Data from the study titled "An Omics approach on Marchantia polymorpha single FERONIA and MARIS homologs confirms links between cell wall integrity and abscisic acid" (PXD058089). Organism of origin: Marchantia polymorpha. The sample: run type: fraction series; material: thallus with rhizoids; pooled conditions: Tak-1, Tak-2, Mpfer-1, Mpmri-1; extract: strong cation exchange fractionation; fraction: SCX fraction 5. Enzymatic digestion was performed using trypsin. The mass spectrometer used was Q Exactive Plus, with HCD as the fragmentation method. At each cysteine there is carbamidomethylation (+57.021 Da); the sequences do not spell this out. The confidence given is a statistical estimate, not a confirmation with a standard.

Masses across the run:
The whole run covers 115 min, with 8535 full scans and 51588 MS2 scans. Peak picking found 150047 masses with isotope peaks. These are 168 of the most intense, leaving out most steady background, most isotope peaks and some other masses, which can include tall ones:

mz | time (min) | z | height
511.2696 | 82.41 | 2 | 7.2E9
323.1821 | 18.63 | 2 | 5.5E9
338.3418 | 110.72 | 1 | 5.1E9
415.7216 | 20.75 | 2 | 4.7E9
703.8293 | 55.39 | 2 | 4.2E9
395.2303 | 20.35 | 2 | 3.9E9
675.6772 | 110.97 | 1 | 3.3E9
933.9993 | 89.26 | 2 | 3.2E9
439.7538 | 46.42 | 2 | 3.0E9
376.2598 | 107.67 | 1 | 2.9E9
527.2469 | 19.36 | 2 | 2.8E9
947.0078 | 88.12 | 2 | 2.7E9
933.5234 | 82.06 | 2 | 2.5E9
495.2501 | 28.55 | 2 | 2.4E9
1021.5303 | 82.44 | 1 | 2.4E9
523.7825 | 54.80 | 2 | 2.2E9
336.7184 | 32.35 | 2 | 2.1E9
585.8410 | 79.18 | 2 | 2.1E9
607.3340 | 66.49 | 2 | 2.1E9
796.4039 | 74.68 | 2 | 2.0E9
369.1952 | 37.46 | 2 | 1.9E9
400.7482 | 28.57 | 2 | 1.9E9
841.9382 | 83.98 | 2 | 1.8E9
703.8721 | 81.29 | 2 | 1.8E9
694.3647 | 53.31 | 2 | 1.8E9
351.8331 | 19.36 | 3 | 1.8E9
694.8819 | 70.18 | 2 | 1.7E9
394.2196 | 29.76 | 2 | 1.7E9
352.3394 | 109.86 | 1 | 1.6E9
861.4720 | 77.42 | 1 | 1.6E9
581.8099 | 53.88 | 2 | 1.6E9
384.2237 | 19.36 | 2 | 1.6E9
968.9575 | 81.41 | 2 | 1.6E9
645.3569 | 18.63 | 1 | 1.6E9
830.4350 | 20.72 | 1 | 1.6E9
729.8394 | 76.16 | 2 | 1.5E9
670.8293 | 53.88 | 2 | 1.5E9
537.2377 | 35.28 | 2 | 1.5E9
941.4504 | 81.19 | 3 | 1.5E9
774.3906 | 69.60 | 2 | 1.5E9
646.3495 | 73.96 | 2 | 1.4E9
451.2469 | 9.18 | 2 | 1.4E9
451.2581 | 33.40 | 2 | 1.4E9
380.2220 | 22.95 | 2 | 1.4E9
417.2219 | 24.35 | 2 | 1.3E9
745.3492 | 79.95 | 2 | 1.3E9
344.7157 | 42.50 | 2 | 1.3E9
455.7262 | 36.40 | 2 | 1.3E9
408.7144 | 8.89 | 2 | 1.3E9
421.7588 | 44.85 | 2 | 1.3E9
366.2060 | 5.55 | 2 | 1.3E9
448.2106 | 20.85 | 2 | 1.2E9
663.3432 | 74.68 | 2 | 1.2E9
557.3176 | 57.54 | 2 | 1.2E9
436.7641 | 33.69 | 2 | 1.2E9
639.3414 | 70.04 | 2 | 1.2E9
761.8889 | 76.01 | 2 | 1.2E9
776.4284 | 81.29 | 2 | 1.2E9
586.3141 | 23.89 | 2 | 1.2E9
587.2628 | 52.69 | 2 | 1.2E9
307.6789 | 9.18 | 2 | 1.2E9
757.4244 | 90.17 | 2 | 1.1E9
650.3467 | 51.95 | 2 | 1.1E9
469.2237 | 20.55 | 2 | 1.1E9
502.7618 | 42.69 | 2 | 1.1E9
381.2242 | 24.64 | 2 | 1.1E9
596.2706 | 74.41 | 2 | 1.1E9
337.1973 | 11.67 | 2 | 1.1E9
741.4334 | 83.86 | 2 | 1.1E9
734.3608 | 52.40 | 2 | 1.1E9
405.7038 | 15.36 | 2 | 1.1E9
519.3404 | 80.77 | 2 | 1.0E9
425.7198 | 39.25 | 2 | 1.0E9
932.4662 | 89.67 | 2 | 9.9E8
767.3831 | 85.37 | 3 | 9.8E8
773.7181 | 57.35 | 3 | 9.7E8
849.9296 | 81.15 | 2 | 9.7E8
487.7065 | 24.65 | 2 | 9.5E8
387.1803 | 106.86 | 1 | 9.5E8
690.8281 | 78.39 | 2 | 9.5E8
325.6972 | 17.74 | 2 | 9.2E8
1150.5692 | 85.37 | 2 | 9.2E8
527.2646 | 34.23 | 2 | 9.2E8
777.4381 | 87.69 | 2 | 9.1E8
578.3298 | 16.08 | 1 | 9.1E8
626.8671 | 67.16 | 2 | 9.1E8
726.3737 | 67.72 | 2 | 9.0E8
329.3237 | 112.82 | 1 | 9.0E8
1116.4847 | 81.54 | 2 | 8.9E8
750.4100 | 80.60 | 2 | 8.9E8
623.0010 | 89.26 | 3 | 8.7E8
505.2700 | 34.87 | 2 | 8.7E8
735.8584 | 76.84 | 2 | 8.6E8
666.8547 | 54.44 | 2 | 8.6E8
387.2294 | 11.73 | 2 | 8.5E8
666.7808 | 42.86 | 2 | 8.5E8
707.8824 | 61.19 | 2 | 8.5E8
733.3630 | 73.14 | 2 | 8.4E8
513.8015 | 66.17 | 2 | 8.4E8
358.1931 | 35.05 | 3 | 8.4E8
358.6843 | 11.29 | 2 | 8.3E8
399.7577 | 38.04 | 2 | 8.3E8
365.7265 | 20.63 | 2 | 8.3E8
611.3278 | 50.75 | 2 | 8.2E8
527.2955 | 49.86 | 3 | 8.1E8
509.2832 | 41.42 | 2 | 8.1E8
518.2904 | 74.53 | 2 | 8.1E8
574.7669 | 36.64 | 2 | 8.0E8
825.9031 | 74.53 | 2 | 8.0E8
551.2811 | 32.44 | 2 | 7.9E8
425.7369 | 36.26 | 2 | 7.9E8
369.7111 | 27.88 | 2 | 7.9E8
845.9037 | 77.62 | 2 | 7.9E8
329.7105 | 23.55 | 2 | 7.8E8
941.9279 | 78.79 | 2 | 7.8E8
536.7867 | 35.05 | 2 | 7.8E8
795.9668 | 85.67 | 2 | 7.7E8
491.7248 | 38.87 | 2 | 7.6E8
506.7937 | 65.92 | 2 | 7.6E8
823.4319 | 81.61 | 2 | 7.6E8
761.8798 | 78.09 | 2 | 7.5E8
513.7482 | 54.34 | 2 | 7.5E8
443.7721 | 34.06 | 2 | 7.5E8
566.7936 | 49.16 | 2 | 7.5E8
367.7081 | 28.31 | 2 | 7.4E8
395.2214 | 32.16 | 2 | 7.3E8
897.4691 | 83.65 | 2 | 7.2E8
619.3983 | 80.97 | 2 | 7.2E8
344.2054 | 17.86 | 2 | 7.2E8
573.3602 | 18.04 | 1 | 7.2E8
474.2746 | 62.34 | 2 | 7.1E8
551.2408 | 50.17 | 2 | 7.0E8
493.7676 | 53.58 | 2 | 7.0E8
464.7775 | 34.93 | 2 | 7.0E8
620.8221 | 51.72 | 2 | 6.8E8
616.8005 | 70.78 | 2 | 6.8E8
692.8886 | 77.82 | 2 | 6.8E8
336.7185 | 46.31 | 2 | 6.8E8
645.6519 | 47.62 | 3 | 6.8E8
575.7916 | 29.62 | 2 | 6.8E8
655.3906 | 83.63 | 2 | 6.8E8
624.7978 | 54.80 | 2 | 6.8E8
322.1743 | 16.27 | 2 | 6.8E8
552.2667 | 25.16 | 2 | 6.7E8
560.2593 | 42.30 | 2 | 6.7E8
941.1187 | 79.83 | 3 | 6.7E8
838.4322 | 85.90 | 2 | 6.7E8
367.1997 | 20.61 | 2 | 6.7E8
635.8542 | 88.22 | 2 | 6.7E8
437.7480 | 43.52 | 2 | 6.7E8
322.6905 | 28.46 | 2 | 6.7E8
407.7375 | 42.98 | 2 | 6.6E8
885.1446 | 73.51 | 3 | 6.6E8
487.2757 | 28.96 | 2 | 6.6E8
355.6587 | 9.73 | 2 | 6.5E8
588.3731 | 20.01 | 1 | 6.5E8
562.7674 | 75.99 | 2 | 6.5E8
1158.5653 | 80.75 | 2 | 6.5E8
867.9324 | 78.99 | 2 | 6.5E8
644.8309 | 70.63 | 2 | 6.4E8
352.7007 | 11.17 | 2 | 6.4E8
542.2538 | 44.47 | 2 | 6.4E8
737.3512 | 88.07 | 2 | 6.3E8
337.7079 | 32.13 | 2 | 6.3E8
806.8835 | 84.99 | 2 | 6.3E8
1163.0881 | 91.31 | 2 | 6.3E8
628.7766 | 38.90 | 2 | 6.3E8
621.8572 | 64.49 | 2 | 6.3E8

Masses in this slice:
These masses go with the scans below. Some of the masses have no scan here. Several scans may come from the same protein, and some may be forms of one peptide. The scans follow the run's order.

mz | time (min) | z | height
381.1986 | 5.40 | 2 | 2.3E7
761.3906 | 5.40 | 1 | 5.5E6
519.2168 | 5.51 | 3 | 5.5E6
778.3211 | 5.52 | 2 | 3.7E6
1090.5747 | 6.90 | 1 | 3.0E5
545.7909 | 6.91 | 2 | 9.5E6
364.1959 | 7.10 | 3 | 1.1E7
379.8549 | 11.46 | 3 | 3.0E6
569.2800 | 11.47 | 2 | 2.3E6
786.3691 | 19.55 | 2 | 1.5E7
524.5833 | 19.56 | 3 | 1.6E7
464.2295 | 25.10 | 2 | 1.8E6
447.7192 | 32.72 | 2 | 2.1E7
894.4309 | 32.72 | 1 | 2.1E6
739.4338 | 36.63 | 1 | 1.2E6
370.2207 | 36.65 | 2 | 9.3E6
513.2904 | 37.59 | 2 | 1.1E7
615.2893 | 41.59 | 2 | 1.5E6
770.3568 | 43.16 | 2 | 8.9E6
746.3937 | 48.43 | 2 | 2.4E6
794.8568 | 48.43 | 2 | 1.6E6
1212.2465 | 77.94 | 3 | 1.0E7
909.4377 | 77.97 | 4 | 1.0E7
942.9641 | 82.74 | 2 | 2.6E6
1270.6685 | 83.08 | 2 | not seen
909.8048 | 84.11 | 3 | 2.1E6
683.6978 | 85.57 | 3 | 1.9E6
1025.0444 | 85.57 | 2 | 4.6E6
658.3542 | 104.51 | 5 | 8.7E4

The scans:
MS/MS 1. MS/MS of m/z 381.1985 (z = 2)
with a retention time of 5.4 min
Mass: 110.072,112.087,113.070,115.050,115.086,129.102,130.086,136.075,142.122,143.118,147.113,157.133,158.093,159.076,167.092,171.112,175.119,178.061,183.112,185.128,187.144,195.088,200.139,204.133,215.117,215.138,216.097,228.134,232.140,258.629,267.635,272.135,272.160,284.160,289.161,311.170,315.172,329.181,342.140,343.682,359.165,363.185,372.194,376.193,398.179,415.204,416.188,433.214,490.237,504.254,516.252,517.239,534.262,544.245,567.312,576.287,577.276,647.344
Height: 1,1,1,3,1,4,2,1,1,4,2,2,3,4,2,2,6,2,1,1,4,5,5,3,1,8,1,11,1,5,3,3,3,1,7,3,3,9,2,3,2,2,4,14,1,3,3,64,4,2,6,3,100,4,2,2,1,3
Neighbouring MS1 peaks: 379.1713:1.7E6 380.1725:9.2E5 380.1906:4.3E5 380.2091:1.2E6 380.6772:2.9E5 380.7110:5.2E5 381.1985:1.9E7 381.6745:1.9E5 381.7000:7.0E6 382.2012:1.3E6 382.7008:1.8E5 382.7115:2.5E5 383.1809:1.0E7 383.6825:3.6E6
ID: GGITGSGGR
Estimated probability: 99%
Annotated peaks: 112.087 [immonium R-NH3]; 115.050 [b(2)]; 143.118 [GI-CO internal]; 158.093 [y(1)-NH3]; 159.076 [TG internal]; 171.112 [GI internal]; 175.119 [y(1)]; 187.144 [IT-CO internal]; 200.139 [a(3)]; 215.138 [IT internal]; 228.134 [b(3)]; 232.140 [y(2)]; 258.629 [y(6)-H2O(2+)]; 267.635 [y(6)(2+)]; 272.135 [y(3)-NH3]; 272.160 [GIT internal]; 289.161 [y(3)]; 311.170 [b(4)-H2O]; 315.172 [y(7)-H2O(2+)]; 329.181 [b(4)]; 343.682 [y(8)-H2O(2+)]; 359.165 [y(4)-NH3]; 372.194 [p-H2O(2+)]; 376.193 [y(4)]; 415.204 [y(5)-H2O]; 416.188 [y(5)-NH3]; 433.214 [y(5)]; 516.252 [y(6)-H2O]; 517.239 [y(6)-NH3]; 534.262 [y(6)]; 647.344 [y(7)]

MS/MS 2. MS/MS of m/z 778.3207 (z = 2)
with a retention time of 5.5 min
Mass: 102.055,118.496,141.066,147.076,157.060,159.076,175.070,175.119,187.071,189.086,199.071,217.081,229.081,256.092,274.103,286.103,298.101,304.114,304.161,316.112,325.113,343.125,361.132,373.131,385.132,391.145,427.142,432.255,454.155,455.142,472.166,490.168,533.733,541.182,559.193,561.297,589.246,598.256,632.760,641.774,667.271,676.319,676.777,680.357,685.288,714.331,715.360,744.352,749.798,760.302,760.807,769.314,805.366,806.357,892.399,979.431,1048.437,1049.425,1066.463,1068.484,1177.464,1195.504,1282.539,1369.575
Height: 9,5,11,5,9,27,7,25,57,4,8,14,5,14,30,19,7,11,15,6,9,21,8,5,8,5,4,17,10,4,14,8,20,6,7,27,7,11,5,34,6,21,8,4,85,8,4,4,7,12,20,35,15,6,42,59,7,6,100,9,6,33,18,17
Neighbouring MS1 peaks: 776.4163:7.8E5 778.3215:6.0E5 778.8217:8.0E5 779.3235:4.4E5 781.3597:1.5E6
ID: GESSESSSEDEKER
Estimated probability: 99%
Annotated peaks: 102.055 [immonium E]; 147.076 [SS-CO internal]; 157.060 [SS-H2O internal]; 159.076 [a(2)]; 175.070 [SS internal]; 175.119 [y(1)]; 187.071 [b(2)]; 189.086 [ES-CO internal]; 199.071 [ES-H2O internal]; 217.081 [ES internal]; 256.092 [b(3)-H2O]; 274.103 [b(3)]; 286.103 [ESS-H2O internal]; 304.114 [ESS internal]; 304.161 [y(2)]; 343.125 [b(4)-H2O]; 361.132 [b(4)]; 391.145 [SSES internal]; 432.255 [y(3)]; 472.166 [b(5)-H2O]; 533.733 [y(9)(2+)]; 559.193 [b(6)-H2O]; 561.297 [y(4)]; 589.246 [y(10)-H2O(2+)]; 598.256 [y(10)(2+)]; 641.774 [y(11)(2+)]; 676.319 [y(5)]; 676.777 [y(12)-NH3(2+)]; 685.288 [y(12)(2+)]; 769.314 [p-H2O(2+)]; 805.366 [y(6)]; 892.399 [y(7)]; 979.431 [y(8)]; 1066.463 [y(9)]; 1195.504 [y(10)]; 1282.539 [y(11)]; 1369.575 [y(12)]

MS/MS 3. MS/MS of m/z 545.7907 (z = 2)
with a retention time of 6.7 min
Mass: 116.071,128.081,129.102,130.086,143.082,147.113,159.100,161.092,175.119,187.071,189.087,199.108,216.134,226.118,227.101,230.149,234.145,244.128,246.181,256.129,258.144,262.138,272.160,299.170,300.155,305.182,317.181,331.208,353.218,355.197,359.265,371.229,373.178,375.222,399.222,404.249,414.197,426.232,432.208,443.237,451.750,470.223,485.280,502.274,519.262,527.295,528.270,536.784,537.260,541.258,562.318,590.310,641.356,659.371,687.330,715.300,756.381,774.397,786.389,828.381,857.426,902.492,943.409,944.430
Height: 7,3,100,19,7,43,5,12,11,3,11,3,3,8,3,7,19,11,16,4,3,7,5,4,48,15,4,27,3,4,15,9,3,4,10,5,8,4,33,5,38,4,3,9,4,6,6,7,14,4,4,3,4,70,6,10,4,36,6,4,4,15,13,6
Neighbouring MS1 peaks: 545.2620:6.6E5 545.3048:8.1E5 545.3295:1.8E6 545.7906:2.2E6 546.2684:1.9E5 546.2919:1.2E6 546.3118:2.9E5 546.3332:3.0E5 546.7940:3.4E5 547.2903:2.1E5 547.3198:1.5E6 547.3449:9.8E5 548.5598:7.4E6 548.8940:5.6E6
ID: STKDPSAVASK
Estimated probability: 99%
Annotated peaks: 129.102 [y(1)-H2O]; 130.086 [y(1)-NH3]; 147.113 [y(1)]; 161.092 [a(2)]; 189.087 [b(2)]; 216.134 [y(2)-H2O]; 230.149 [TK internal]; 234.145 [y(2)]; 244.128 [KD internal]; 256.129 [b(5)-H2O(2+)]; 258.144 [SAV internal]; 299.170 [b(3)-H2O]; 300.155 [b(3)-NH3]; 305.182 [y(3)]; 317.181 [b(3)]; 355.197 [PSAV internal]; 404.249 [y(4)]; 414.197 [b(4)-H2O]; 426.232 [PSAVA internal]; 432.208 [b(4)]; 443.237 [y(9)-NH3(2+)]; 451.750 [y(9)(2+)]; 502.274 [y(10)(2+)]; 536.784 [p-H2O(2+)]; 562.318 [y(6)]; 641.356 [y(7)-H2O]; 659.371 [y(7)]; 687.330 [b(7)]; 756.381 [y(8)-H2O]; 774.397 [y(8)]; 857.426 [b(9)]; 902.492 [y(9)]

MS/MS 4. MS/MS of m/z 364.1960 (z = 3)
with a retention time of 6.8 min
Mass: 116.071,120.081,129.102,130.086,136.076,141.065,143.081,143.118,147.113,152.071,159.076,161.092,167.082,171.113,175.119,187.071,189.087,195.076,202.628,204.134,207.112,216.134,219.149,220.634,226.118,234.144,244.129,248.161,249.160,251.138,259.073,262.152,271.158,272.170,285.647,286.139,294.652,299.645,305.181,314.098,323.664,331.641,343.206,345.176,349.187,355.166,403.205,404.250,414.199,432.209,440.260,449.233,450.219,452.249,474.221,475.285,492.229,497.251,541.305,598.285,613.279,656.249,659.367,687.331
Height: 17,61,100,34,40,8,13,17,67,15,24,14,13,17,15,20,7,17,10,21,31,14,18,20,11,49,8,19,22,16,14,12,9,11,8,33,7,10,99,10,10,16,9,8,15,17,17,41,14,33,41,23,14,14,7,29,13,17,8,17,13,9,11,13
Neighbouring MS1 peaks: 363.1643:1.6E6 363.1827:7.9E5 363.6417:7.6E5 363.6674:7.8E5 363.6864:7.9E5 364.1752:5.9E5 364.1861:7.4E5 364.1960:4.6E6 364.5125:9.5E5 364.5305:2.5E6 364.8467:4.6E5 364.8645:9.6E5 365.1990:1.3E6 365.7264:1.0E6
Same neutral mass as scan 3, in a different charge state and at about the same time. Recurring here: scan 3's b(2), b(4), b(7), y(1), y(2), y(3), y(4) and y(7).
ID: STKDPSAVASK
Estimated probability: 99%
Annotated peaks: 129.102 [y(1)-H2O]; 130.086 [y(1)-NH3]; 147.113 [y(1)]; 161.092 [a(2)]; 189.087 [b(2)]; 202.628 [y(4)(2+)]; 216.134 [y(2)-H2O]; 234.144 [y(2)]; 299.645 [b(6)-H2O(2+)]; 305.181 [y(3)]; 345.176 [TKD internal]; 404.250 [y(4)]; 414.199 [b(4)-H2O]; 432.209 [b(4)]; 475.285 [y(5)]; 598.285 [b(6)-H2O]; 659.367 [y(7)]; 687.331 [b(7)]

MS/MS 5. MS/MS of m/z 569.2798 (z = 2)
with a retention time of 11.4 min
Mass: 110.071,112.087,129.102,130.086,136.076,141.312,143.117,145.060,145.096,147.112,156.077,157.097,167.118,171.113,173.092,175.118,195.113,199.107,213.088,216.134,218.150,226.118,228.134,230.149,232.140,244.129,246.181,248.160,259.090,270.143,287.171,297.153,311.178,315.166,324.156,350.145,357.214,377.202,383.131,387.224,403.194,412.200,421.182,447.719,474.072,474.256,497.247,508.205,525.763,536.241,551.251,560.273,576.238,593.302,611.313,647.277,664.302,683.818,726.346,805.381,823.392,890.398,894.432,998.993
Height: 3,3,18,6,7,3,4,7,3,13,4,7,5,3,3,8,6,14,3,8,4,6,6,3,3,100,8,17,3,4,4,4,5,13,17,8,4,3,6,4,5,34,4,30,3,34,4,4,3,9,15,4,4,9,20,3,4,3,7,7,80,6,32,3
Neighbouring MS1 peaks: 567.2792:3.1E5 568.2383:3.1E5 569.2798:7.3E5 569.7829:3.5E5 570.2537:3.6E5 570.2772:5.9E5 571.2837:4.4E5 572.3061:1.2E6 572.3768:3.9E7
ID: SGVAPDHPETK
Estimated probability: 99%
Annotated peaks: 110.071 [immonium H]; 129.102 [y(1)-H2O]; 130.086 [y(1)-NH3]; 143.117 [VA-CO internal]; 145.060 [b(2)]; 147.112 [y(1)]; 157.097 [GV internal]; 171.113 [VA internal]; 213.088 [PD internal]; 216.134 [a(3)]; 226.118 [b(3)-H2O]; 228.134 [GVA internal]; 230.149 [y(2)-H2O]; 244.129 [b(3)]; 248.160 [y(2)]; 287.171 [a(4)]; 297.153 [b(4)-H2O]; 315.166 [b(4)]; 350.145 [PDH internal]; 377.202 [y(3)]; 403.194 [y(7)-H2O(2+)]; 412.200 [y(7)(2+)]; 421.182 [APDH internal]; 447.719 [y(8)(2+)]; 474.256 [y(4)]; 497.247 [y(9)(2+)]; 525.763 [y(10)(2+)]; 560.273 [p-H2O(2+)]; 576.238 [PDHPE internal]; 593.302 [y(5)-H2O]; 611.313 [y(5)]; 664.302 [b(7)]; 726.346 [y(6)]; 805.381 [y(7)-H2O]; 823.392 [y(7)]; 890.398 [b(9)]; 894.432 [y(8)]

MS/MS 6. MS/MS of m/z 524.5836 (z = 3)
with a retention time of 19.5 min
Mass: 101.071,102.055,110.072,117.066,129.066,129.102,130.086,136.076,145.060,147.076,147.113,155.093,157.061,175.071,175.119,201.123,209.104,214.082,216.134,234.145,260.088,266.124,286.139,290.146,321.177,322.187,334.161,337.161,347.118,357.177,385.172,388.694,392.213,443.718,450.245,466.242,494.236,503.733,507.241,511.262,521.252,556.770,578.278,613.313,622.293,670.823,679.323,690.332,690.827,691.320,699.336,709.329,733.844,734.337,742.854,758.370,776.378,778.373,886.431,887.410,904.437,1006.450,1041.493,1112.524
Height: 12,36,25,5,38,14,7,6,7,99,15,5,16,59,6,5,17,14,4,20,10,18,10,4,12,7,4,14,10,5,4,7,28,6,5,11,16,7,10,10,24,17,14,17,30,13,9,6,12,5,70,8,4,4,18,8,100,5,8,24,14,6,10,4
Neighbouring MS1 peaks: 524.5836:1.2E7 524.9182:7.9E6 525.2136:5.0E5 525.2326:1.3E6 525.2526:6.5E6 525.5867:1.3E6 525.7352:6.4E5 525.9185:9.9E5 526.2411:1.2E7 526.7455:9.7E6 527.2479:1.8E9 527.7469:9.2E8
ID: SSGDIAHQPTADASSK
Estimated probability: 99%
Annotated peaks: 101.071 [immonium Q]; 110.072 [immonium H]; 117.066 [SG-CO internal]; 129.102 [y(1)-H2O]; 130.086 [y(1)-NH3]; 145.060 [SG internal]; 147.076 [a(2)]; 147.113 [y(1)]; 157.061 [b(2)-H2O]; 175.071 [b(2)]; 209.104 [AH internal]; 214.082 [b(3)-H2O]; 216.134 [y(2)-H2O]; 234.145 [y(2)]; 260.088 [SGD internal]; 266.124 [HQ internal]; 286.139 [GDI internal]; 321.177 [y(3)]; 322.187 [IAH internal]; 337.161 [AHQ internal]; 347.118 [b(4)]; 357.177 [GDIA internal]; 385.172 [PTAD internal]; 388.694 [y(8)(2+)]; 392.213 [y(4)]; 443.718 [y(9)-H2O(2+)]; 450.245 [IAHQ internal]; 507.241 [y(5)]; 521.252 [y(10)(2+)]; 556.770 [y(11)(2+)]; 578.278 [y(6)]; 613.313 [y(12)(2+)]; 670.823 [y(13)(2+)]; 679.323 [y(7)]; 690.332 [y(14)-H2O(2+)]; 690.827 [y(14)-NH3(2+)]; 699.336 [y(14)(2+)]; 733.844 [y(15)-H2O(2+)]; 734.337 [y(15)-NH3(2+)]; 742.854 [y(15)(2+)]; 758.370 [y(8)-H2O]; 776.378 [y(8)]; 886.431 [y(9)-H2O]; 887.410 [y(9)-NH3]; 904.437 [y(9)]; 1041.493 [y(10)]; 1112.524 [y(11)]

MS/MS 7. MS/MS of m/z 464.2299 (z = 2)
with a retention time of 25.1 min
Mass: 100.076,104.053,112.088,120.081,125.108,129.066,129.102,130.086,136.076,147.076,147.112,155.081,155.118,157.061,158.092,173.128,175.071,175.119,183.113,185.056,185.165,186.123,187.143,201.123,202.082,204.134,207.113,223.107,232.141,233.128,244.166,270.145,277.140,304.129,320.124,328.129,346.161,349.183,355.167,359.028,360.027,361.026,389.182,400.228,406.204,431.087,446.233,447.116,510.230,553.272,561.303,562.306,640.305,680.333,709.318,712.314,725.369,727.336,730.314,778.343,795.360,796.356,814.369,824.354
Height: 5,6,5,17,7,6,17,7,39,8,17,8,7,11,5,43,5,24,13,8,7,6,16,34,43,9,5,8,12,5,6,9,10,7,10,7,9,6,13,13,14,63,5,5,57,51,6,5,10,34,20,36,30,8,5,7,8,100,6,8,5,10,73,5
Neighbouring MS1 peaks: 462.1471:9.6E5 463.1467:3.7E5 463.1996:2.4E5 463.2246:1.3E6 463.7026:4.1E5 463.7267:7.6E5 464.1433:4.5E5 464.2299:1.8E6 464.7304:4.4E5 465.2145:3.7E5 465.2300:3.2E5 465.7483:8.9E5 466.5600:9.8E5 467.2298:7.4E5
ID: LSSSFGSSR
Estimated probability: 99%
Annotated peaks: 112.088 [immonium R-NH3]; 120.081 [immonium F]; 147.076 [SS-CO internal]; 157.061 [SS-H2O internal]; 158.092 [y(1)-NH3]; 173.128 [a(2)]; 175.071 [SS internal]; 175.119 [y(1)]; 183.113 [b(2)-H2O]; 201.123 [b(2)]; 270.145 [b(3)-H2O]; 277.140 [y(5)(2+)]; 349.183 [y(3)]; 355.167 [y(7)-H2O(2+)]; 389.182 [y(4)-NH3]; 406.204 [y(4)]; 553.272 [y(5)]; 640.305 [y(6)]; 727.336 [y(7)]; 796.356 [y(8)-H2O]; 814.369 [y(8)]

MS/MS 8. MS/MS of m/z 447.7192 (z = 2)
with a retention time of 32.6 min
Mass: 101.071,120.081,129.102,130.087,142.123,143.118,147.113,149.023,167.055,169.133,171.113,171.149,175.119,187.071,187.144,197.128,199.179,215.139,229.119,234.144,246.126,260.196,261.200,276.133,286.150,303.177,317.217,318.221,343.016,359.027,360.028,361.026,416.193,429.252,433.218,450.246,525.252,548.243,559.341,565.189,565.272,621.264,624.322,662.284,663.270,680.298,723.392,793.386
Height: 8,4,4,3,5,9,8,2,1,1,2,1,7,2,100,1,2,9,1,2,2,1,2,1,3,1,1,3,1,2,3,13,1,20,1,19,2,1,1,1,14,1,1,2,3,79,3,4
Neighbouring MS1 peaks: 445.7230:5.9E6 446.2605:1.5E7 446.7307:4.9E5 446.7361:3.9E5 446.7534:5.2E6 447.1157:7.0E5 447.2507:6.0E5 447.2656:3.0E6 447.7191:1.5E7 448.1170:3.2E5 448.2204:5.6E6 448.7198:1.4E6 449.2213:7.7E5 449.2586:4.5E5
ID: TIDDFQR
Estimated probability: 99%
Annotated peaks: 101.071 [immonium Q]; 120.081 [immonium F]; 175.119 [y(1)]; 187.144 [a(2)]; 197.128 [b(2)-H2O]; 215.139 [b(2)]; 229.119 [ID internal]; 276.133 [FQ internal]; 286.150 [y(2)-NH3]; 303.177 [y(2)]; 433.218 [y(3)-NH3]; 450.246 [y(3)]; 548.243 [y(4)-NH3]; 565.272 [y(4)]; 662.284 [y(5)-H2O]; 663.270 [y(5)-NH3]; 680.298 [y(5)]; 793.386 [y(6)]

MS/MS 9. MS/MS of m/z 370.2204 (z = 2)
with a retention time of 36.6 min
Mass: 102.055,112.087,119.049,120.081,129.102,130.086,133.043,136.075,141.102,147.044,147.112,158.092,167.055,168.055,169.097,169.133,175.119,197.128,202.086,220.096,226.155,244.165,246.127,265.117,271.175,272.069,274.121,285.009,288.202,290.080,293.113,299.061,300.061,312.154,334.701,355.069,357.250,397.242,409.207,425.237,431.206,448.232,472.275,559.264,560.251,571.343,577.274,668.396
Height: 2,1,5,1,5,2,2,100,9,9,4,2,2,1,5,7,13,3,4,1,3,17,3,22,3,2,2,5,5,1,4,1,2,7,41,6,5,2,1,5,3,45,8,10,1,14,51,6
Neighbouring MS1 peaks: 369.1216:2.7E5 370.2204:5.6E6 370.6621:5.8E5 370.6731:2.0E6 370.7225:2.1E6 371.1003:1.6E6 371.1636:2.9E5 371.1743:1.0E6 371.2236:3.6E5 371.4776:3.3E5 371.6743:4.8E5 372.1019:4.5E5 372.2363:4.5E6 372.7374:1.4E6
ID: APVDLPK
Estimated probability: 99%
Annotated peaks: 129.102 [y(1)-H2O]; 130.086 [y(1)-NH3]; 141.102 [a(2)]; 147.112 [y(1)]; 169.097 [b(2)]; 226.155 [y(2)-H2O]; 244.165 [y(2)]; 312.154 [PVD internal]; 334.701 [y(6)(2+)]; 357.250 [y(3)]; 425.237 [PVDL internal]; 472.275 [y(4)]; 571.343 [y(5)]; 668.396 [y(6)]

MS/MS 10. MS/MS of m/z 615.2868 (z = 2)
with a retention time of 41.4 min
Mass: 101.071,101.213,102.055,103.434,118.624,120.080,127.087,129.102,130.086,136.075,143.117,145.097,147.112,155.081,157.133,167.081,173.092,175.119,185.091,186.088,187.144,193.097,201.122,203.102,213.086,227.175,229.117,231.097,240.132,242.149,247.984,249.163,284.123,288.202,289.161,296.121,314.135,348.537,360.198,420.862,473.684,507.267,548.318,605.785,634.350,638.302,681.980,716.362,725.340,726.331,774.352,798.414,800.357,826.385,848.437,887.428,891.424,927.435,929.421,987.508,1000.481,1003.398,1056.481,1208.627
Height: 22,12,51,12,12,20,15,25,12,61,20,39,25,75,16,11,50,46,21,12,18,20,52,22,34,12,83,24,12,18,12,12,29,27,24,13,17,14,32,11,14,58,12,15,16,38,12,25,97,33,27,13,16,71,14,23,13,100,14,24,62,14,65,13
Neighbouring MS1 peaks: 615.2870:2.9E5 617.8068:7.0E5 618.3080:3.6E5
ID: ATETTSMFANR at M+1
Estimated probability: 99%
Annotated peaks: 102.055 [immonium E]; 120.080 [immonium F]; 145.097 [a(2)]; 155.081 [b(2)-H2O]; 173.092 [b(2)]; 175.119 [y(1)]; 185.091 [TT-H2O internal]; 186.088 [AN internal]; 203.102 [TT internal]; 213.086 [TE-H2O internal]; 231.097 [TE internal]; 284.123 [b(3)-H2O]; 289.161 [y(2)]; 360.198 [y(3)]; 507.267 [y(4)]; 605.785 [p-H2O(2+)]; 638.302 [y(5)]; 725.340 [y(6)]; 826.385 [y(7)]; 927.435 [y(8)]; 1056.481 [y(9)]

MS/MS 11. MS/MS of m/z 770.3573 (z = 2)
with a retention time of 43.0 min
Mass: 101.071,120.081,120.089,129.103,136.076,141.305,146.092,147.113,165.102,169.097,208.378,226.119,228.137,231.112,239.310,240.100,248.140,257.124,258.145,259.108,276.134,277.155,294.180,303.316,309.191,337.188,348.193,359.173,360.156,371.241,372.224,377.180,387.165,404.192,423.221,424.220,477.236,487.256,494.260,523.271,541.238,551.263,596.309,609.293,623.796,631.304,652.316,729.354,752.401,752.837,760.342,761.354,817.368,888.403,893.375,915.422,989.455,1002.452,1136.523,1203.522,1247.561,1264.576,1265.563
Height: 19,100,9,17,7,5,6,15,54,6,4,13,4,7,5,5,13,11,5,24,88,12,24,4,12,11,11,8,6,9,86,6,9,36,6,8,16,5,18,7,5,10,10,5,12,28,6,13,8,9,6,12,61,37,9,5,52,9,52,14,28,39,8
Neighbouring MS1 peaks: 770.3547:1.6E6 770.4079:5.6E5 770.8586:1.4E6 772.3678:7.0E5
ID: FQQFTAGEGSDPQK
Estimated probability: 99%
Annotated peaks: 101.071 [immonium Q]; 120.081 [immonium F]; 129.103 [y(1)-H2O]; 147.113 [y(1)]; 226.119 [PQ internal]; 248.140 [a(2)]; 257.124 [QQ internal]; 258.145 [y(2)-NH3]; 259.108 [b(2)-NH3]; 276.134 [b(2)]; 359.173 [QFT-H2O internal]; 372.224 [y(3)]; 377.180 [QFT internal]; 387.165 [b(3)-NH3]; 404.192 [b(3)]; 487.256 [y(4)]; 551.263 [b(4)]; 623.796 [y(12)-H2O(2+)]; 631.304 [y(6)]; 652.316 [b(5)]; 760.342 [y(7)]; 761.354 [p-H2O(2+)]; 817.368 [y(8)]; 888.403 [y(9)]; 989.455 [y(10)]; 1136.523 [y(11)]; 1247.561 [y(12)-NH3]; 1264.576 [y(12)]

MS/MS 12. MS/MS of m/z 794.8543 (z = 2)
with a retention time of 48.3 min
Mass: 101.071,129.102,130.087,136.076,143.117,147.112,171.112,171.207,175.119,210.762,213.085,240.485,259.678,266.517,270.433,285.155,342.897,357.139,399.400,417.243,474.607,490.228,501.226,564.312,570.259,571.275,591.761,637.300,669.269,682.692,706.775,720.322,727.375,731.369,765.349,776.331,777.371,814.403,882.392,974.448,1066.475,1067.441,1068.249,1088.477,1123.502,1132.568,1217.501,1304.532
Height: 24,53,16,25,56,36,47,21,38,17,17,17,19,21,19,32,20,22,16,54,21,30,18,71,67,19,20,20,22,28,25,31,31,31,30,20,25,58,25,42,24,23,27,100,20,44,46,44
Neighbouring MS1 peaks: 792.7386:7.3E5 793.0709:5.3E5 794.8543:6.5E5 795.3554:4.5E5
ID: VANSENCSYFGNVK
Estimated probability: 99%
Annotated peaks: 129.102 [y(1)-H2O]; 130.087 [y(1)-NH3]; 136.076 [immonium Y]; 143.117 [a(2)]; 147.112 [y(1)]; 171.112 [b(2)]; 285.155 [b(3)]; 417.243 [y(4)]; 501.226 [b(5)]; 564.312 [y(5)]; 727.375 [y(6)]; 814.403 [y(7)]; 1088.477 [y(9)]

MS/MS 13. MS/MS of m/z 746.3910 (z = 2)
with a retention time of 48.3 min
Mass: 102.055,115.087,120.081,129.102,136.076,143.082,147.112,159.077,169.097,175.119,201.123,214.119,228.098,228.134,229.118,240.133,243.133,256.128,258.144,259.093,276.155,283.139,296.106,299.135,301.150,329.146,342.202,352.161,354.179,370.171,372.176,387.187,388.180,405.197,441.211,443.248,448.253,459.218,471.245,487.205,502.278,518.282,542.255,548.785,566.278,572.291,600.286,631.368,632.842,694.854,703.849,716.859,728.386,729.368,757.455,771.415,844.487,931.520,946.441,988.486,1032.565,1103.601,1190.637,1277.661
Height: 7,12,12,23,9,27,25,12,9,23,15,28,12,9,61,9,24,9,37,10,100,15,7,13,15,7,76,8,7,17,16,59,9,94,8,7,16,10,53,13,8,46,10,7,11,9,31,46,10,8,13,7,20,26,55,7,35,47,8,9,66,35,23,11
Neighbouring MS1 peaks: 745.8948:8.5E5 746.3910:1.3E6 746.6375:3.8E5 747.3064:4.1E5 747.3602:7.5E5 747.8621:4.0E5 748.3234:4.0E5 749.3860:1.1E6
ID: AAASSATSSPLVSSVR at M+1
Estimated probability: 90%
Annotated peaks: 115.087 [a(2)]; 143.082 [b(2)]; 175.119 [y(1)]; 214.119 [b(3)]; 283.139 [b(4)-H2O]; 301.150 [b(4)]; 370.171 [b(5)-H2O]; 388.180 [b(5)]; 441.211 [b(6)-H2O]; 448.253 [y(4)]; 459.218 [b(6)]; 542.255 [b(7)-H2O]; 757.455 [y(7)]; 844.487 [y(8)]; 931.520 [y(9)]; 1032.565 [y(10)]; 1103.601 [y(11)]; 1190.637 [y(12)]; 1277.661 [y(13)]

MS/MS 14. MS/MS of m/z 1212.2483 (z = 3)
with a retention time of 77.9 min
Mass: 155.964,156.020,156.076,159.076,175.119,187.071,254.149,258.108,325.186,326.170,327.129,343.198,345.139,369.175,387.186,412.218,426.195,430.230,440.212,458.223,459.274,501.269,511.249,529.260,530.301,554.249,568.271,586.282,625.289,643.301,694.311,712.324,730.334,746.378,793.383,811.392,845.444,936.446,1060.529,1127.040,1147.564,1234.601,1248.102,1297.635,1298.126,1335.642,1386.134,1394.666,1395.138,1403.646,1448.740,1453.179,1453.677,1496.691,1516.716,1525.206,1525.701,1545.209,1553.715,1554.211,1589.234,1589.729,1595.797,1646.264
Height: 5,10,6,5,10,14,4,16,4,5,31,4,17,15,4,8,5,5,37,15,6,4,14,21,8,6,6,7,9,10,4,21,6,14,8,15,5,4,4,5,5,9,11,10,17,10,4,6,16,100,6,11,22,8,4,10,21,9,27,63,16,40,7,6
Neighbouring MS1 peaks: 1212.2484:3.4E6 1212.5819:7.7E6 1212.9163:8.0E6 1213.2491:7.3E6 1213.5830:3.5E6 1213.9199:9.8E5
ID: DAASLAGGSVPDVNQSTTGSSHFLTSSSQVSEAGGAVR
Estimated probability: 99%
Annotated peaks: 159.076 [a(2)]; 175.119 [y(1)]; 187.071 [b(2)]; 258.108 [b(3)]; 327.129 [b(4)-H2O]; 343.198 [AASL internal]; 345.139 [b(4)]; 387.186 [VSEA internal]; 426.195 [PDVN internal]; 430.230 [a(5)]; 440.212 [b(5)-H2O]; 458.223 [b(5)]; 459.274 [y(5)]; 501.269 [a(6)]; 511.249 [b(6)-H2O]; 529.260 [b(6)]; 530.301 [y(6)]; 568.271 [b(7)-H2O]; 586.282 [b(7)]; 625.289 [b(8)-H2O]; 643.301 [b(8)]; 712.324 [b(9)-H2O]; 730.334 [b(9)]; 746.378 [y(8)]; 811.392 [b(10)-H2O]; 845.444 [y(9)]; 1060.529 [y(11)]; 1127.040 [y(23)(2+)]; 1147.564 [y(12)]; 1234.601 [y(13)]; 1248.102 [y(25)(2+)]; 1297.635 [y(26)(2+)]; 1298.126 [y(26)(2+) M+1]; 1335.642 [y(14)]; 1394.666 [y(28)-H2O(2+)]; 1395.138 [y(28)-NH3(2+)]; 1403.646 [y(28)(2+)]; 1448.740 [y(15)]; 1453.179 [y(29)(2+)]; 1453.677 [y(29)(2+) M+1]; 1496.691 [y(30)(2+)]; 1516.716 [y(31)-NH3(2+)]; 1525.206 [y(31)(2+)]; 1525.701 [y(31)(2+) M+1]; 1545.209 [y(32)-NH3(2+)]; 1553.715 [y(32)(2+)]; 1554.211 [y(32)(2+) M+1]; 1589.234 [y(33)(2+)]; 1589.729 [y(33)(2+) M+1]; 1595.797 [y(16)]

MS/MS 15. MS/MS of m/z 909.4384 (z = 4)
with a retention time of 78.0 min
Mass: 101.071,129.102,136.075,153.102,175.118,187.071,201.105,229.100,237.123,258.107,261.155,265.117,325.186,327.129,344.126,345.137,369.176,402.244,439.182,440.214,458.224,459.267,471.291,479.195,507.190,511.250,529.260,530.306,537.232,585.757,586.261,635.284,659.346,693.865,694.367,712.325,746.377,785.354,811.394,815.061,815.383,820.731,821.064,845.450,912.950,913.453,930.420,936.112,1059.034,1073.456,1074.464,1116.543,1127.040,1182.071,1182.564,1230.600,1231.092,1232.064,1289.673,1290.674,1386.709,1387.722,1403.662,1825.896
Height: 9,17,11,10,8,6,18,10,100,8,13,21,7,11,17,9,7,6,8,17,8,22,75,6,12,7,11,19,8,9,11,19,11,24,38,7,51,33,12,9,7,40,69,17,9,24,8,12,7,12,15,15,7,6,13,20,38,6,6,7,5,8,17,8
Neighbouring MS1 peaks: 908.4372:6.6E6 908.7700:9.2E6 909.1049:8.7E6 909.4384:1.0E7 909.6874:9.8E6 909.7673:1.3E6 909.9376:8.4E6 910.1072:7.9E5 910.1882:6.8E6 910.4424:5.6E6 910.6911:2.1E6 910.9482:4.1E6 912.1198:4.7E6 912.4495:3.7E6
Same neutral mass as scan 14, at another charge and at about the same time. The peaks in common include that scan's b(6), y(1), y(5), y(6), y(8), y(9), y(23)(2+) and y(28)(2+).
ID: DAASLAGGSVPDVNQSTTGSSHFLTSSSQVSEAGGAVR
Estimated probability: 90%
Annotated peaks: 101.071 [immonium Q]; 175.118 [y(1)]; 187.071 [b(2)]; 258.107 [b(3)]; 327.129 [b(4)-H2O]; 345.137 [b(4)]; 402.244 [y(4)]; 440.214 [b(5)-H2O]; 458.224 [b(5)]; 459.267 [y(5)]; 511.250 [b(6)-H2O]; 529.260 [b(6)]; 530.306 [y(6)]; 659.346 [y(7)]; 712.325 [b(9)-H2O]; 746.377 [y(8)]; 811.394 [b(10)-H2O]; 845.450 [y(9)]; 936.112 [y(28)(3+)]; 1127.040 [y(23)(2+)]; 1182.071 [y(24)-H2O(2+)]; 1182.564 [y(24)-NH3(2+)]; 1403.662 [y(28)(2+)]

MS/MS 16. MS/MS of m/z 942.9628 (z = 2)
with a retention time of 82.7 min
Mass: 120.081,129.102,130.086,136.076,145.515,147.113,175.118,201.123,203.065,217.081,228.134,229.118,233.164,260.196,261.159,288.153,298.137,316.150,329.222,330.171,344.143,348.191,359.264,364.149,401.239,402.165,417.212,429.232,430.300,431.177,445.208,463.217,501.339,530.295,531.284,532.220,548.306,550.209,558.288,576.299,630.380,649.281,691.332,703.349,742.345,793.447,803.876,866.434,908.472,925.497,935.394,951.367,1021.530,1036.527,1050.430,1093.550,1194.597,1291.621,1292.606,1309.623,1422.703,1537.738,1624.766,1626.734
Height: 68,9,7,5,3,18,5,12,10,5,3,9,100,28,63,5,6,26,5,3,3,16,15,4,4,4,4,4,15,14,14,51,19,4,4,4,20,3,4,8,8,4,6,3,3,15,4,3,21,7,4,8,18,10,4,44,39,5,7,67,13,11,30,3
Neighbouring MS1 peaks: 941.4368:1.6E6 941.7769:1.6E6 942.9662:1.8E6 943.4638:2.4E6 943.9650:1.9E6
ID: FLSDIDTGQDYEAAVLK
Estimated probability: 99%
Annotated peaks: 120.081 [immonium F]; 129.102 [y(1)-H2O]; 130.086 [y(1)-NH3]; 136.076 [immonium Y]; 147.113 [y(1)]; 201.123 [LS internal]; 203.065 [SD internal]; 217.081 [DT internal]; 229.118 [DI internal]; 233.164 [a(2)]; 260.196 [y(2)]; 261.159 [b(2)]; 298.137 [LSD-H2O internal]; 316.150 [LSD internal]; 344.143 [DID internal]; 348.191 [b(3)]; 359.264 [y(3)]; 364.149 [YEA internal]; 429.232 [LSDI internal]; 430.300 [y(4)]; 431.177 [SDID internal]; 445.208 [b(4)-H2O]; 463.217 [b(4)]; 501.339 [y(5)]; 548.306 [a(5)]; 558.288 [b(5)-H2O]; 576.299 [b(5)]; 630.380 [y(6)]; 691.332 [b(6)]; 703.349 [y(13)-NH3(2+)]; 793.447 [y(7)]; 803.876 [y(15)-H2O(2+)]; 908.472 [y(8)]; 1036.527 [y(9)]; 1093.550 [y(10)]; 1194.597 [y(11)]; 1291.621 [y(12)-H2O]; 1292.606 [y(12)-NH3]; 1309.623 [y(12)]; 1422.703 [y(13)]; 1537.738 [y(14)]; 1624.766 [y(15)]

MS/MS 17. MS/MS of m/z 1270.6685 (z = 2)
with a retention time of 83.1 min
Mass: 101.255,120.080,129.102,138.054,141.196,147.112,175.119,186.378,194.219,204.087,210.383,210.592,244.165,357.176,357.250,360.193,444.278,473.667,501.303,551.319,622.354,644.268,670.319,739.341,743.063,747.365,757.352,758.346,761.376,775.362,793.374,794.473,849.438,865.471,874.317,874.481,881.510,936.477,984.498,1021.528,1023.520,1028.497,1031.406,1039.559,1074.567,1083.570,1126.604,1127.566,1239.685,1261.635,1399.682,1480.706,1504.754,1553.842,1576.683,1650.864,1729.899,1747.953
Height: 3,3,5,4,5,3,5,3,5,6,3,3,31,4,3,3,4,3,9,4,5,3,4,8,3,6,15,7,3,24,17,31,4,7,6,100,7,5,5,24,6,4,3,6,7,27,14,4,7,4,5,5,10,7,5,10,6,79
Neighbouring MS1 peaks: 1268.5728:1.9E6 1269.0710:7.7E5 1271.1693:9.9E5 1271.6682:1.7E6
ID: LSSSPYGTPPGGSLLSGTSPPVGSIPK
Estimated probability: 99%
Annotated peaks: 129.102 [y(1)-H2O]; 147.112 [y(1)]; 244.165 [y(2)]; 357.176 [b(4)-H2O]; 357.250 [y(3)]; 444.278 [y(4)]; 501.303 [y(5)]; 551.319 [PPVGSI internal]; 775.362 [b(8)-H2O]; 793.374 [b(8)]; 794.473 [y(8)]; 865.471 [y(19)-H2O(2+)]; 874.481 [y(19)(2+)]; 881.510 [y(9)]; 1039.559 [y(11)]; 1074.567 [y(23)-H2O(2+)]; 1083.570 [y(23)(2+)]; 1126.604 [y(12)]; 1239.685 [y(13)]; 1553.842 [y(17)]; 1747.953 [y(19)]

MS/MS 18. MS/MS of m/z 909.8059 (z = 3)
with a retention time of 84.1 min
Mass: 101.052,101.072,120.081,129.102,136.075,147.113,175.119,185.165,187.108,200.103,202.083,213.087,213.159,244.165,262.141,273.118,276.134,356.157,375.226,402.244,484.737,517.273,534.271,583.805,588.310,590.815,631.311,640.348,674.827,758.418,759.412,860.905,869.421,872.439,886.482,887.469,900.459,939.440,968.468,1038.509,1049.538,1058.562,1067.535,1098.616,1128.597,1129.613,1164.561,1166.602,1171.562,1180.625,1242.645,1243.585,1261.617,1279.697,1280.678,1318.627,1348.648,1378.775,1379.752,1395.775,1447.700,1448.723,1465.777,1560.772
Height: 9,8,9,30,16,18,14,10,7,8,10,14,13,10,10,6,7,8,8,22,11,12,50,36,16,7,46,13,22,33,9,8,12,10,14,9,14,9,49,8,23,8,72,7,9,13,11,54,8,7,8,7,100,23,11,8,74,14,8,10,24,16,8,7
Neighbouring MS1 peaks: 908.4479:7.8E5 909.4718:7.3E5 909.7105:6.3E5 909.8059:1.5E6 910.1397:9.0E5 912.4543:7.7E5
ID: KPINADDDVVVLVSPDYQGLADVQR at M+1
Estimated probability: 99%
Annotated peaks: 101.072 [immonium Q]; 136.075 [immonium Y]; 175.119 [y(1)]; 185.165 [VL-CO internal]; 187.108 [VS internal]; 213.087 [PD internal]; 213.159 [VL internal]; 402.244 [y(3)]; 484.737 [b(9)(2+)]; 517.273 [y(4)]; 534.271 [b(10)(2+)]; 583.805 [b(11)(2+)]; 588.310 [y(5)]; 631.311 [y(11)(2+)]; 640.348 [b(12)(2+)]; 674.827 [y(12)(2+)]; 758.418 [y(7)]; 886.482 [y(8)]; 968.468 [b(9)]; 1049.538 [y(9)]; 1067.535 [b(10)]; 1164.561 [y(10)]; 1166.602 [b(11)]; 1261.617 [y(11)]; 1279.697 [b(12)]; 1348.648 [y(12)]; 1465.777 [b(14)]

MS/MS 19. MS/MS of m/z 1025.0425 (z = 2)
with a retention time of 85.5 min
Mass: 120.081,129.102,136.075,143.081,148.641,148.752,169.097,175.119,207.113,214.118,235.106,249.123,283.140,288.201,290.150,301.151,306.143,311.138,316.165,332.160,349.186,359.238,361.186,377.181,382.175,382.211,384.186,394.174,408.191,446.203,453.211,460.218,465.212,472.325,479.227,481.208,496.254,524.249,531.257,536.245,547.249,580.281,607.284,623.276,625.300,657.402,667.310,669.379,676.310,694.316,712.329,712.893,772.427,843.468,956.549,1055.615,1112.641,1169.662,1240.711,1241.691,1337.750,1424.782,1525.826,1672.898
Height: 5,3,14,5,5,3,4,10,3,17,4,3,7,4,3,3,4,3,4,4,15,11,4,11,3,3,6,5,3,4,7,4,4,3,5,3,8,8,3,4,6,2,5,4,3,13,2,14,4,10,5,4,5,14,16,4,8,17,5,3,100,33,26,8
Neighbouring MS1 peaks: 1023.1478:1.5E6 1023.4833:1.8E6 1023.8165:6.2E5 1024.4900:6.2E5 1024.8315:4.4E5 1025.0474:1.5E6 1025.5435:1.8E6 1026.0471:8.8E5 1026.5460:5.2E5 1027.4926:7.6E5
ID: AAAYFTSPAGGVIADNAIALR
Estimated probability: 99%
Annotated peaks: 120.081 [immonium F]; 136.075 [immonium Y]; 143.081 [b(2)]; 169.097 [PA internal]; 175.119 [y(1)]; 207.113 [AY-CO internal]; 214.118 [b(3)]; 235.106 [AY internal]; 249.123 [FT internal]; 283.140 [PAGG internal]; 288.201 [y(2)]; 306.143 [AAY internal]; 311.138 [YF internal]; 349.186 [a(4)]; 359.238 [y(3)]; 377.181 [b(4)]; 382.175 [AYF internal]; 453.211 [AAYF internal]; 472.325 [y(4)]; 496.254 [a(5)]; 524.249 [b(5)]; 607.284 [b(6)-H2O]; 625.300 [b(6)]; 657.402 [y(6)]; 669.379 [y(14)(2+)]; 694.316 [b(7)-H2O]; 712.329 [b(7)]; 712.893 [y(15)(2+)]; 772.427 [y(7)]; 843.468 [y(8)]; 956.549 [y(9)]; 1055.615 [y(10)]; 1112.641 [y(11)]; 1169.662 [y(12)]; 1337.750 [y(14)]; 1424.782 [y(15)]; 1525.826 [y(16)]; 1672.898 [y(17)]

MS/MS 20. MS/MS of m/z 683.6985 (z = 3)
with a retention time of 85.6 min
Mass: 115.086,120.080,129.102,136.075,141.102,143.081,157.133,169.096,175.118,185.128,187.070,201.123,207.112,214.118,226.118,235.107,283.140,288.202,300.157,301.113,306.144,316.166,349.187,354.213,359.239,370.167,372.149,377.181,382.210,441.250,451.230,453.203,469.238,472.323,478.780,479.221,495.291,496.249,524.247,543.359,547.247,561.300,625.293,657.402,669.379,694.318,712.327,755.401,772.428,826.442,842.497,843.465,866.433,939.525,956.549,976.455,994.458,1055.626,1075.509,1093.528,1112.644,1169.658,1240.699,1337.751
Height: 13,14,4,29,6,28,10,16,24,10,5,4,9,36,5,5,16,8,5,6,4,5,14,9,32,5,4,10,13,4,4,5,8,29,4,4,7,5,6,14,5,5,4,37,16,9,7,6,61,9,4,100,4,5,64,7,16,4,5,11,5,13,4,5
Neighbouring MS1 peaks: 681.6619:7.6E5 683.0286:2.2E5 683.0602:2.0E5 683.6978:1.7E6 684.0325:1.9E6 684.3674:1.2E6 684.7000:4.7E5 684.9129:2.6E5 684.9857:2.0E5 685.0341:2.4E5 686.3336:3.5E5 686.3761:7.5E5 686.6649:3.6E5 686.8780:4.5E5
Same neutral mass as scan 19, at another charge and at about the same time. The peaks in common include that scan's y(7), y(8), y(9), y(10), y(11), y(12), y(14) and y(14)(2+).
ID: AAAYFTSPAGGVIADNAIALR
Estimated probability: 99%
Annotated peaks: 115.086 [a(2)]; 120.080 [immonium F]; 136.075 [immonium Y]; 141.102 [PA-CO internal]; 143.081 [b(2)]; 157.133 [IA-CO internal]; 169.096 [PA internal]; 175.118 [y(1)]; 185.128 [IA internal]; 187.070 [AD internal]; 207.112 [AY-CO internal]; 214.118 [b(3)]; 226.118 [PAG internal]; 235.107 [AY internal]; 283.140 [PAGG internal]; 288.202 [y(2)]; 300.157 [IAD internal]; 301.113 [ADN internal]; 306.144 [AAY internal]; 349.187 [a(4)]; 359.239 [y(3)]; 372.149 [ADNA internal]; 377.181 [b(4)]; 382.210 [PAGGV internal]; 472.323 [y(4)]; 478.780 [y(9)(2+)]; 495.291 [PAGGVI internal]; 524.247 [b(5)]; 543.359 [y(5)]; 625.293 [b(6)]; 657.402 [y(6)]; 669.379 [y(14)(2+)]; 694.318 [b(7)-H2O]; 712.327 [b(7)]; 755.401 [y(7)-NH3]; 772.428 [y(7)]; 826.442 [y(8)-NH3]; 843.465 [y(8)]; 939.525 [y(9)-NH3]; 956.549 [y(9)]; 976.455 [b(11)-H2O]; 994.458 [b(11)]; 1055.626 [y(10)]; 1075.509 [b(12)-H2O]; 1093.528 [b(12)]; 1112.644 [y(11)]; 1169.658 [y(12)]; 1240.699 [y(13)]; 1337.751 [y(14)]

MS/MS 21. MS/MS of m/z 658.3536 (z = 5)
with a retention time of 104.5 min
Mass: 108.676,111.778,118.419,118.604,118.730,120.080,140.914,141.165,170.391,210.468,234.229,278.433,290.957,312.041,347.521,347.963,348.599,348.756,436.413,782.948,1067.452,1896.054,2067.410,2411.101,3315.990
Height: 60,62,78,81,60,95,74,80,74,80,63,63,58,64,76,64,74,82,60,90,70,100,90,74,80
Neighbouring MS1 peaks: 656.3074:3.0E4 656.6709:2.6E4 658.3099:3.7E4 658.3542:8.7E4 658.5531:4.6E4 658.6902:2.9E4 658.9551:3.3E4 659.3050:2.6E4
ID: none found

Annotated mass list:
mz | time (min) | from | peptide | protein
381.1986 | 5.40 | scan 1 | GGITGSGGR | HTH La-type RNA-binding domain-containing protein (A0A176VHF9)
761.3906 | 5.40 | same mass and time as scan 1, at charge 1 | GGITGSGGR | HTH La-type RNA-binding domain-containing protein (A0A176VHF9)
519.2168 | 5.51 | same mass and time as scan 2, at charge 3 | GESSESSSEDEKER | DUF1995 domain-containing protein (A0A176WJB0)
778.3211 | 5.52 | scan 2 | GESSESSSEDEKER | DUF1995 domain-containing protein (A0A176WJB0)
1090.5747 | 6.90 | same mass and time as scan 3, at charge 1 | STKDPSAVASK | HTH La-type RNA-binding domain-containing protein (A0A176VHF9)
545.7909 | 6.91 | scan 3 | STKDPSAVASK | HTH La-type RNA-binding domain-containing protein (A0A176VHF9)
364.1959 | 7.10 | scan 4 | STKDPSAVASK | HTH La-type RNA-binding domain-containing protein (A0A176VHF9)
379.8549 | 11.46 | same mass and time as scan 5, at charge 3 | SGVAPDHPETK | NADPH:adrenodoxin oxidoreductase, mitochondrial (A0A176WF58)
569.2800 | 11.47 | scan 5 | SGVAPDHPETK | NADPH:adrenodoxin oxidoreductase, mitochondrial (A0A176WF58)
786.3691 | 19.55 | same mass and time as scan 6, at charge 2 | SSGDIAHQPTADASSK | HTH La-type RNA-binding domain-containing protein (A0A176VHF9)
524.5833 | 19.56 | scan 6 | SSGDIAHQPTADASSK | HTH La-type RNA-binding domain-containing protein (A0A176VHF9)
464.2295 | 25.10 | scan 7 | LSSSFGSSR | HTH La-type RNA-binding domain-containing protein (A0A176VHF9)
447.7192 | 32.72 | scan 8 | TIDDFQR | HTH La-type RNA-binding domain-containing protein (A0A176VHF9)
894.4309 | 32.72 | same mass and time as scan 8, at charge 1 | TIDDFQR | HTH La-type RNA-binding domain-containing protein (A0A176VHF9)
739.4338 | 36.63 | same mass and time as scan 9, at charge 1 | APVDLPK | HTH La-type RNA-binding domain-containing protein (A0A176VHF9)
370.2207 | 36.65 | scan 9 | APVDLPK | HTH La-type RNA-binding domain-containing protein (A0A176VHF9)
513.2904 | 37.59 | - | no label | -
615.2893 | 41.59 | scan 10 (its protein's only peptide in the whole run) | ATETTSMFANR at M+1 | DUF676 domain-containing protein (A0AAF6BE03) (rests on one peptide)
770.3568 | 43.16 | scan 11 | FQQFTAGEGSDPQK | DUF1995 domain-containing protein (A0A176WJB0)
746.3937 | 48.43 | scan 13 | AAASSATSSPLVSSVR at M+1 | NADPH:adrenodoxin oxidoreductase, mitochondrial (A0A176WF58)
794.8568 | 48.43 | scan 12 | VANSENCSYFGNVK | NADPH:adrenodoxin oxidoreductase, mitochondrial (A0A176WF58)
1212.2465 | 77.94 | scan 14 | DAASLAGGSVPDVNQSTTGSSHFLTSSSQVSEAGGAVR | HTH La-type RNA-binding domain-containing protein (A0A176VHF9)
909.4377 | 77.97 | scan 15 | DAASLAGGSVPDVNQSTTGSSHFLTSSSQVSEAGGAVR | HTH La-type RNA-binding domain-containing protein (A0A176VHF9)
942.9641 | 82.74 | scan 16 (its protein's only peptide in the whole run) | FLSDIDTGQDYEAAVLK | DUF676 domain-containing protein (A0AAF6BE03) (rests on one peptide)
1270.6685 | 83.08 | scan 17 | LSSSPYGTPPGGSLLSGTSPPVGSIPK | HTH La-type RNA-binding domain-containing protein (A0A176VHF9)
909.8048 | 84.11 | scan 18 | KPINADDDVVVLVSPDYQGLADVQR at M+1 | DUF1995 domain-containing protein (A0A176WJB0)
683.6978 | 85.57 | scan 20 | AAAYFTSPAGGVIADNAIALR | HTH La-type RNA-binding domain-containing protein (A0A176VHF9)
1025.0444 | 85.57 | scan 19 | AAAYFTSPAGGVIADNAIALR | HTH La-type RNA-binding domain-containing protein (A0A176VHF9)
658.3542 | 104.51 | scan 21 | no label | -

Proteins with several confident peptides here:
- Scans 1, 3, 4, 6, 7, 8, 9, 14, 15, 17, 19 and 20: 9 peptides of HTH La-type RNA-binding domain-containing protein (AXG93_3932s1120, A0A176VHF9). These scans cover residues 64-72, 260-266, 474-494, 604-619, 697-734, 837-847, 1041-1076 and 1233-1239 of its 1289 residues.
- Scans 2, 11 and 18: 3 peptides of DUF1995 domain-containing protein (AXG93_4085s1120, A0A176WJB0). These scans cover residues 77-90, 104-117 and 220-244 of its 380 residues.
- Scans 5, 12 and 13: 3 peptides of NADPH:adrenodoxin oxidoreductase, mitochondrial (AXG93_3415s1040, A0A176WF58). These scans cover residues 73-83, 92-105 and 299-314 of its 515 residues.
- Scans 10 and 16: 2 peptides of DUF676 domain-containing protein (Mp_5g02060, A0AAF6BE03). These scans cover residues 49-59 and 378-394 of its 431 residues.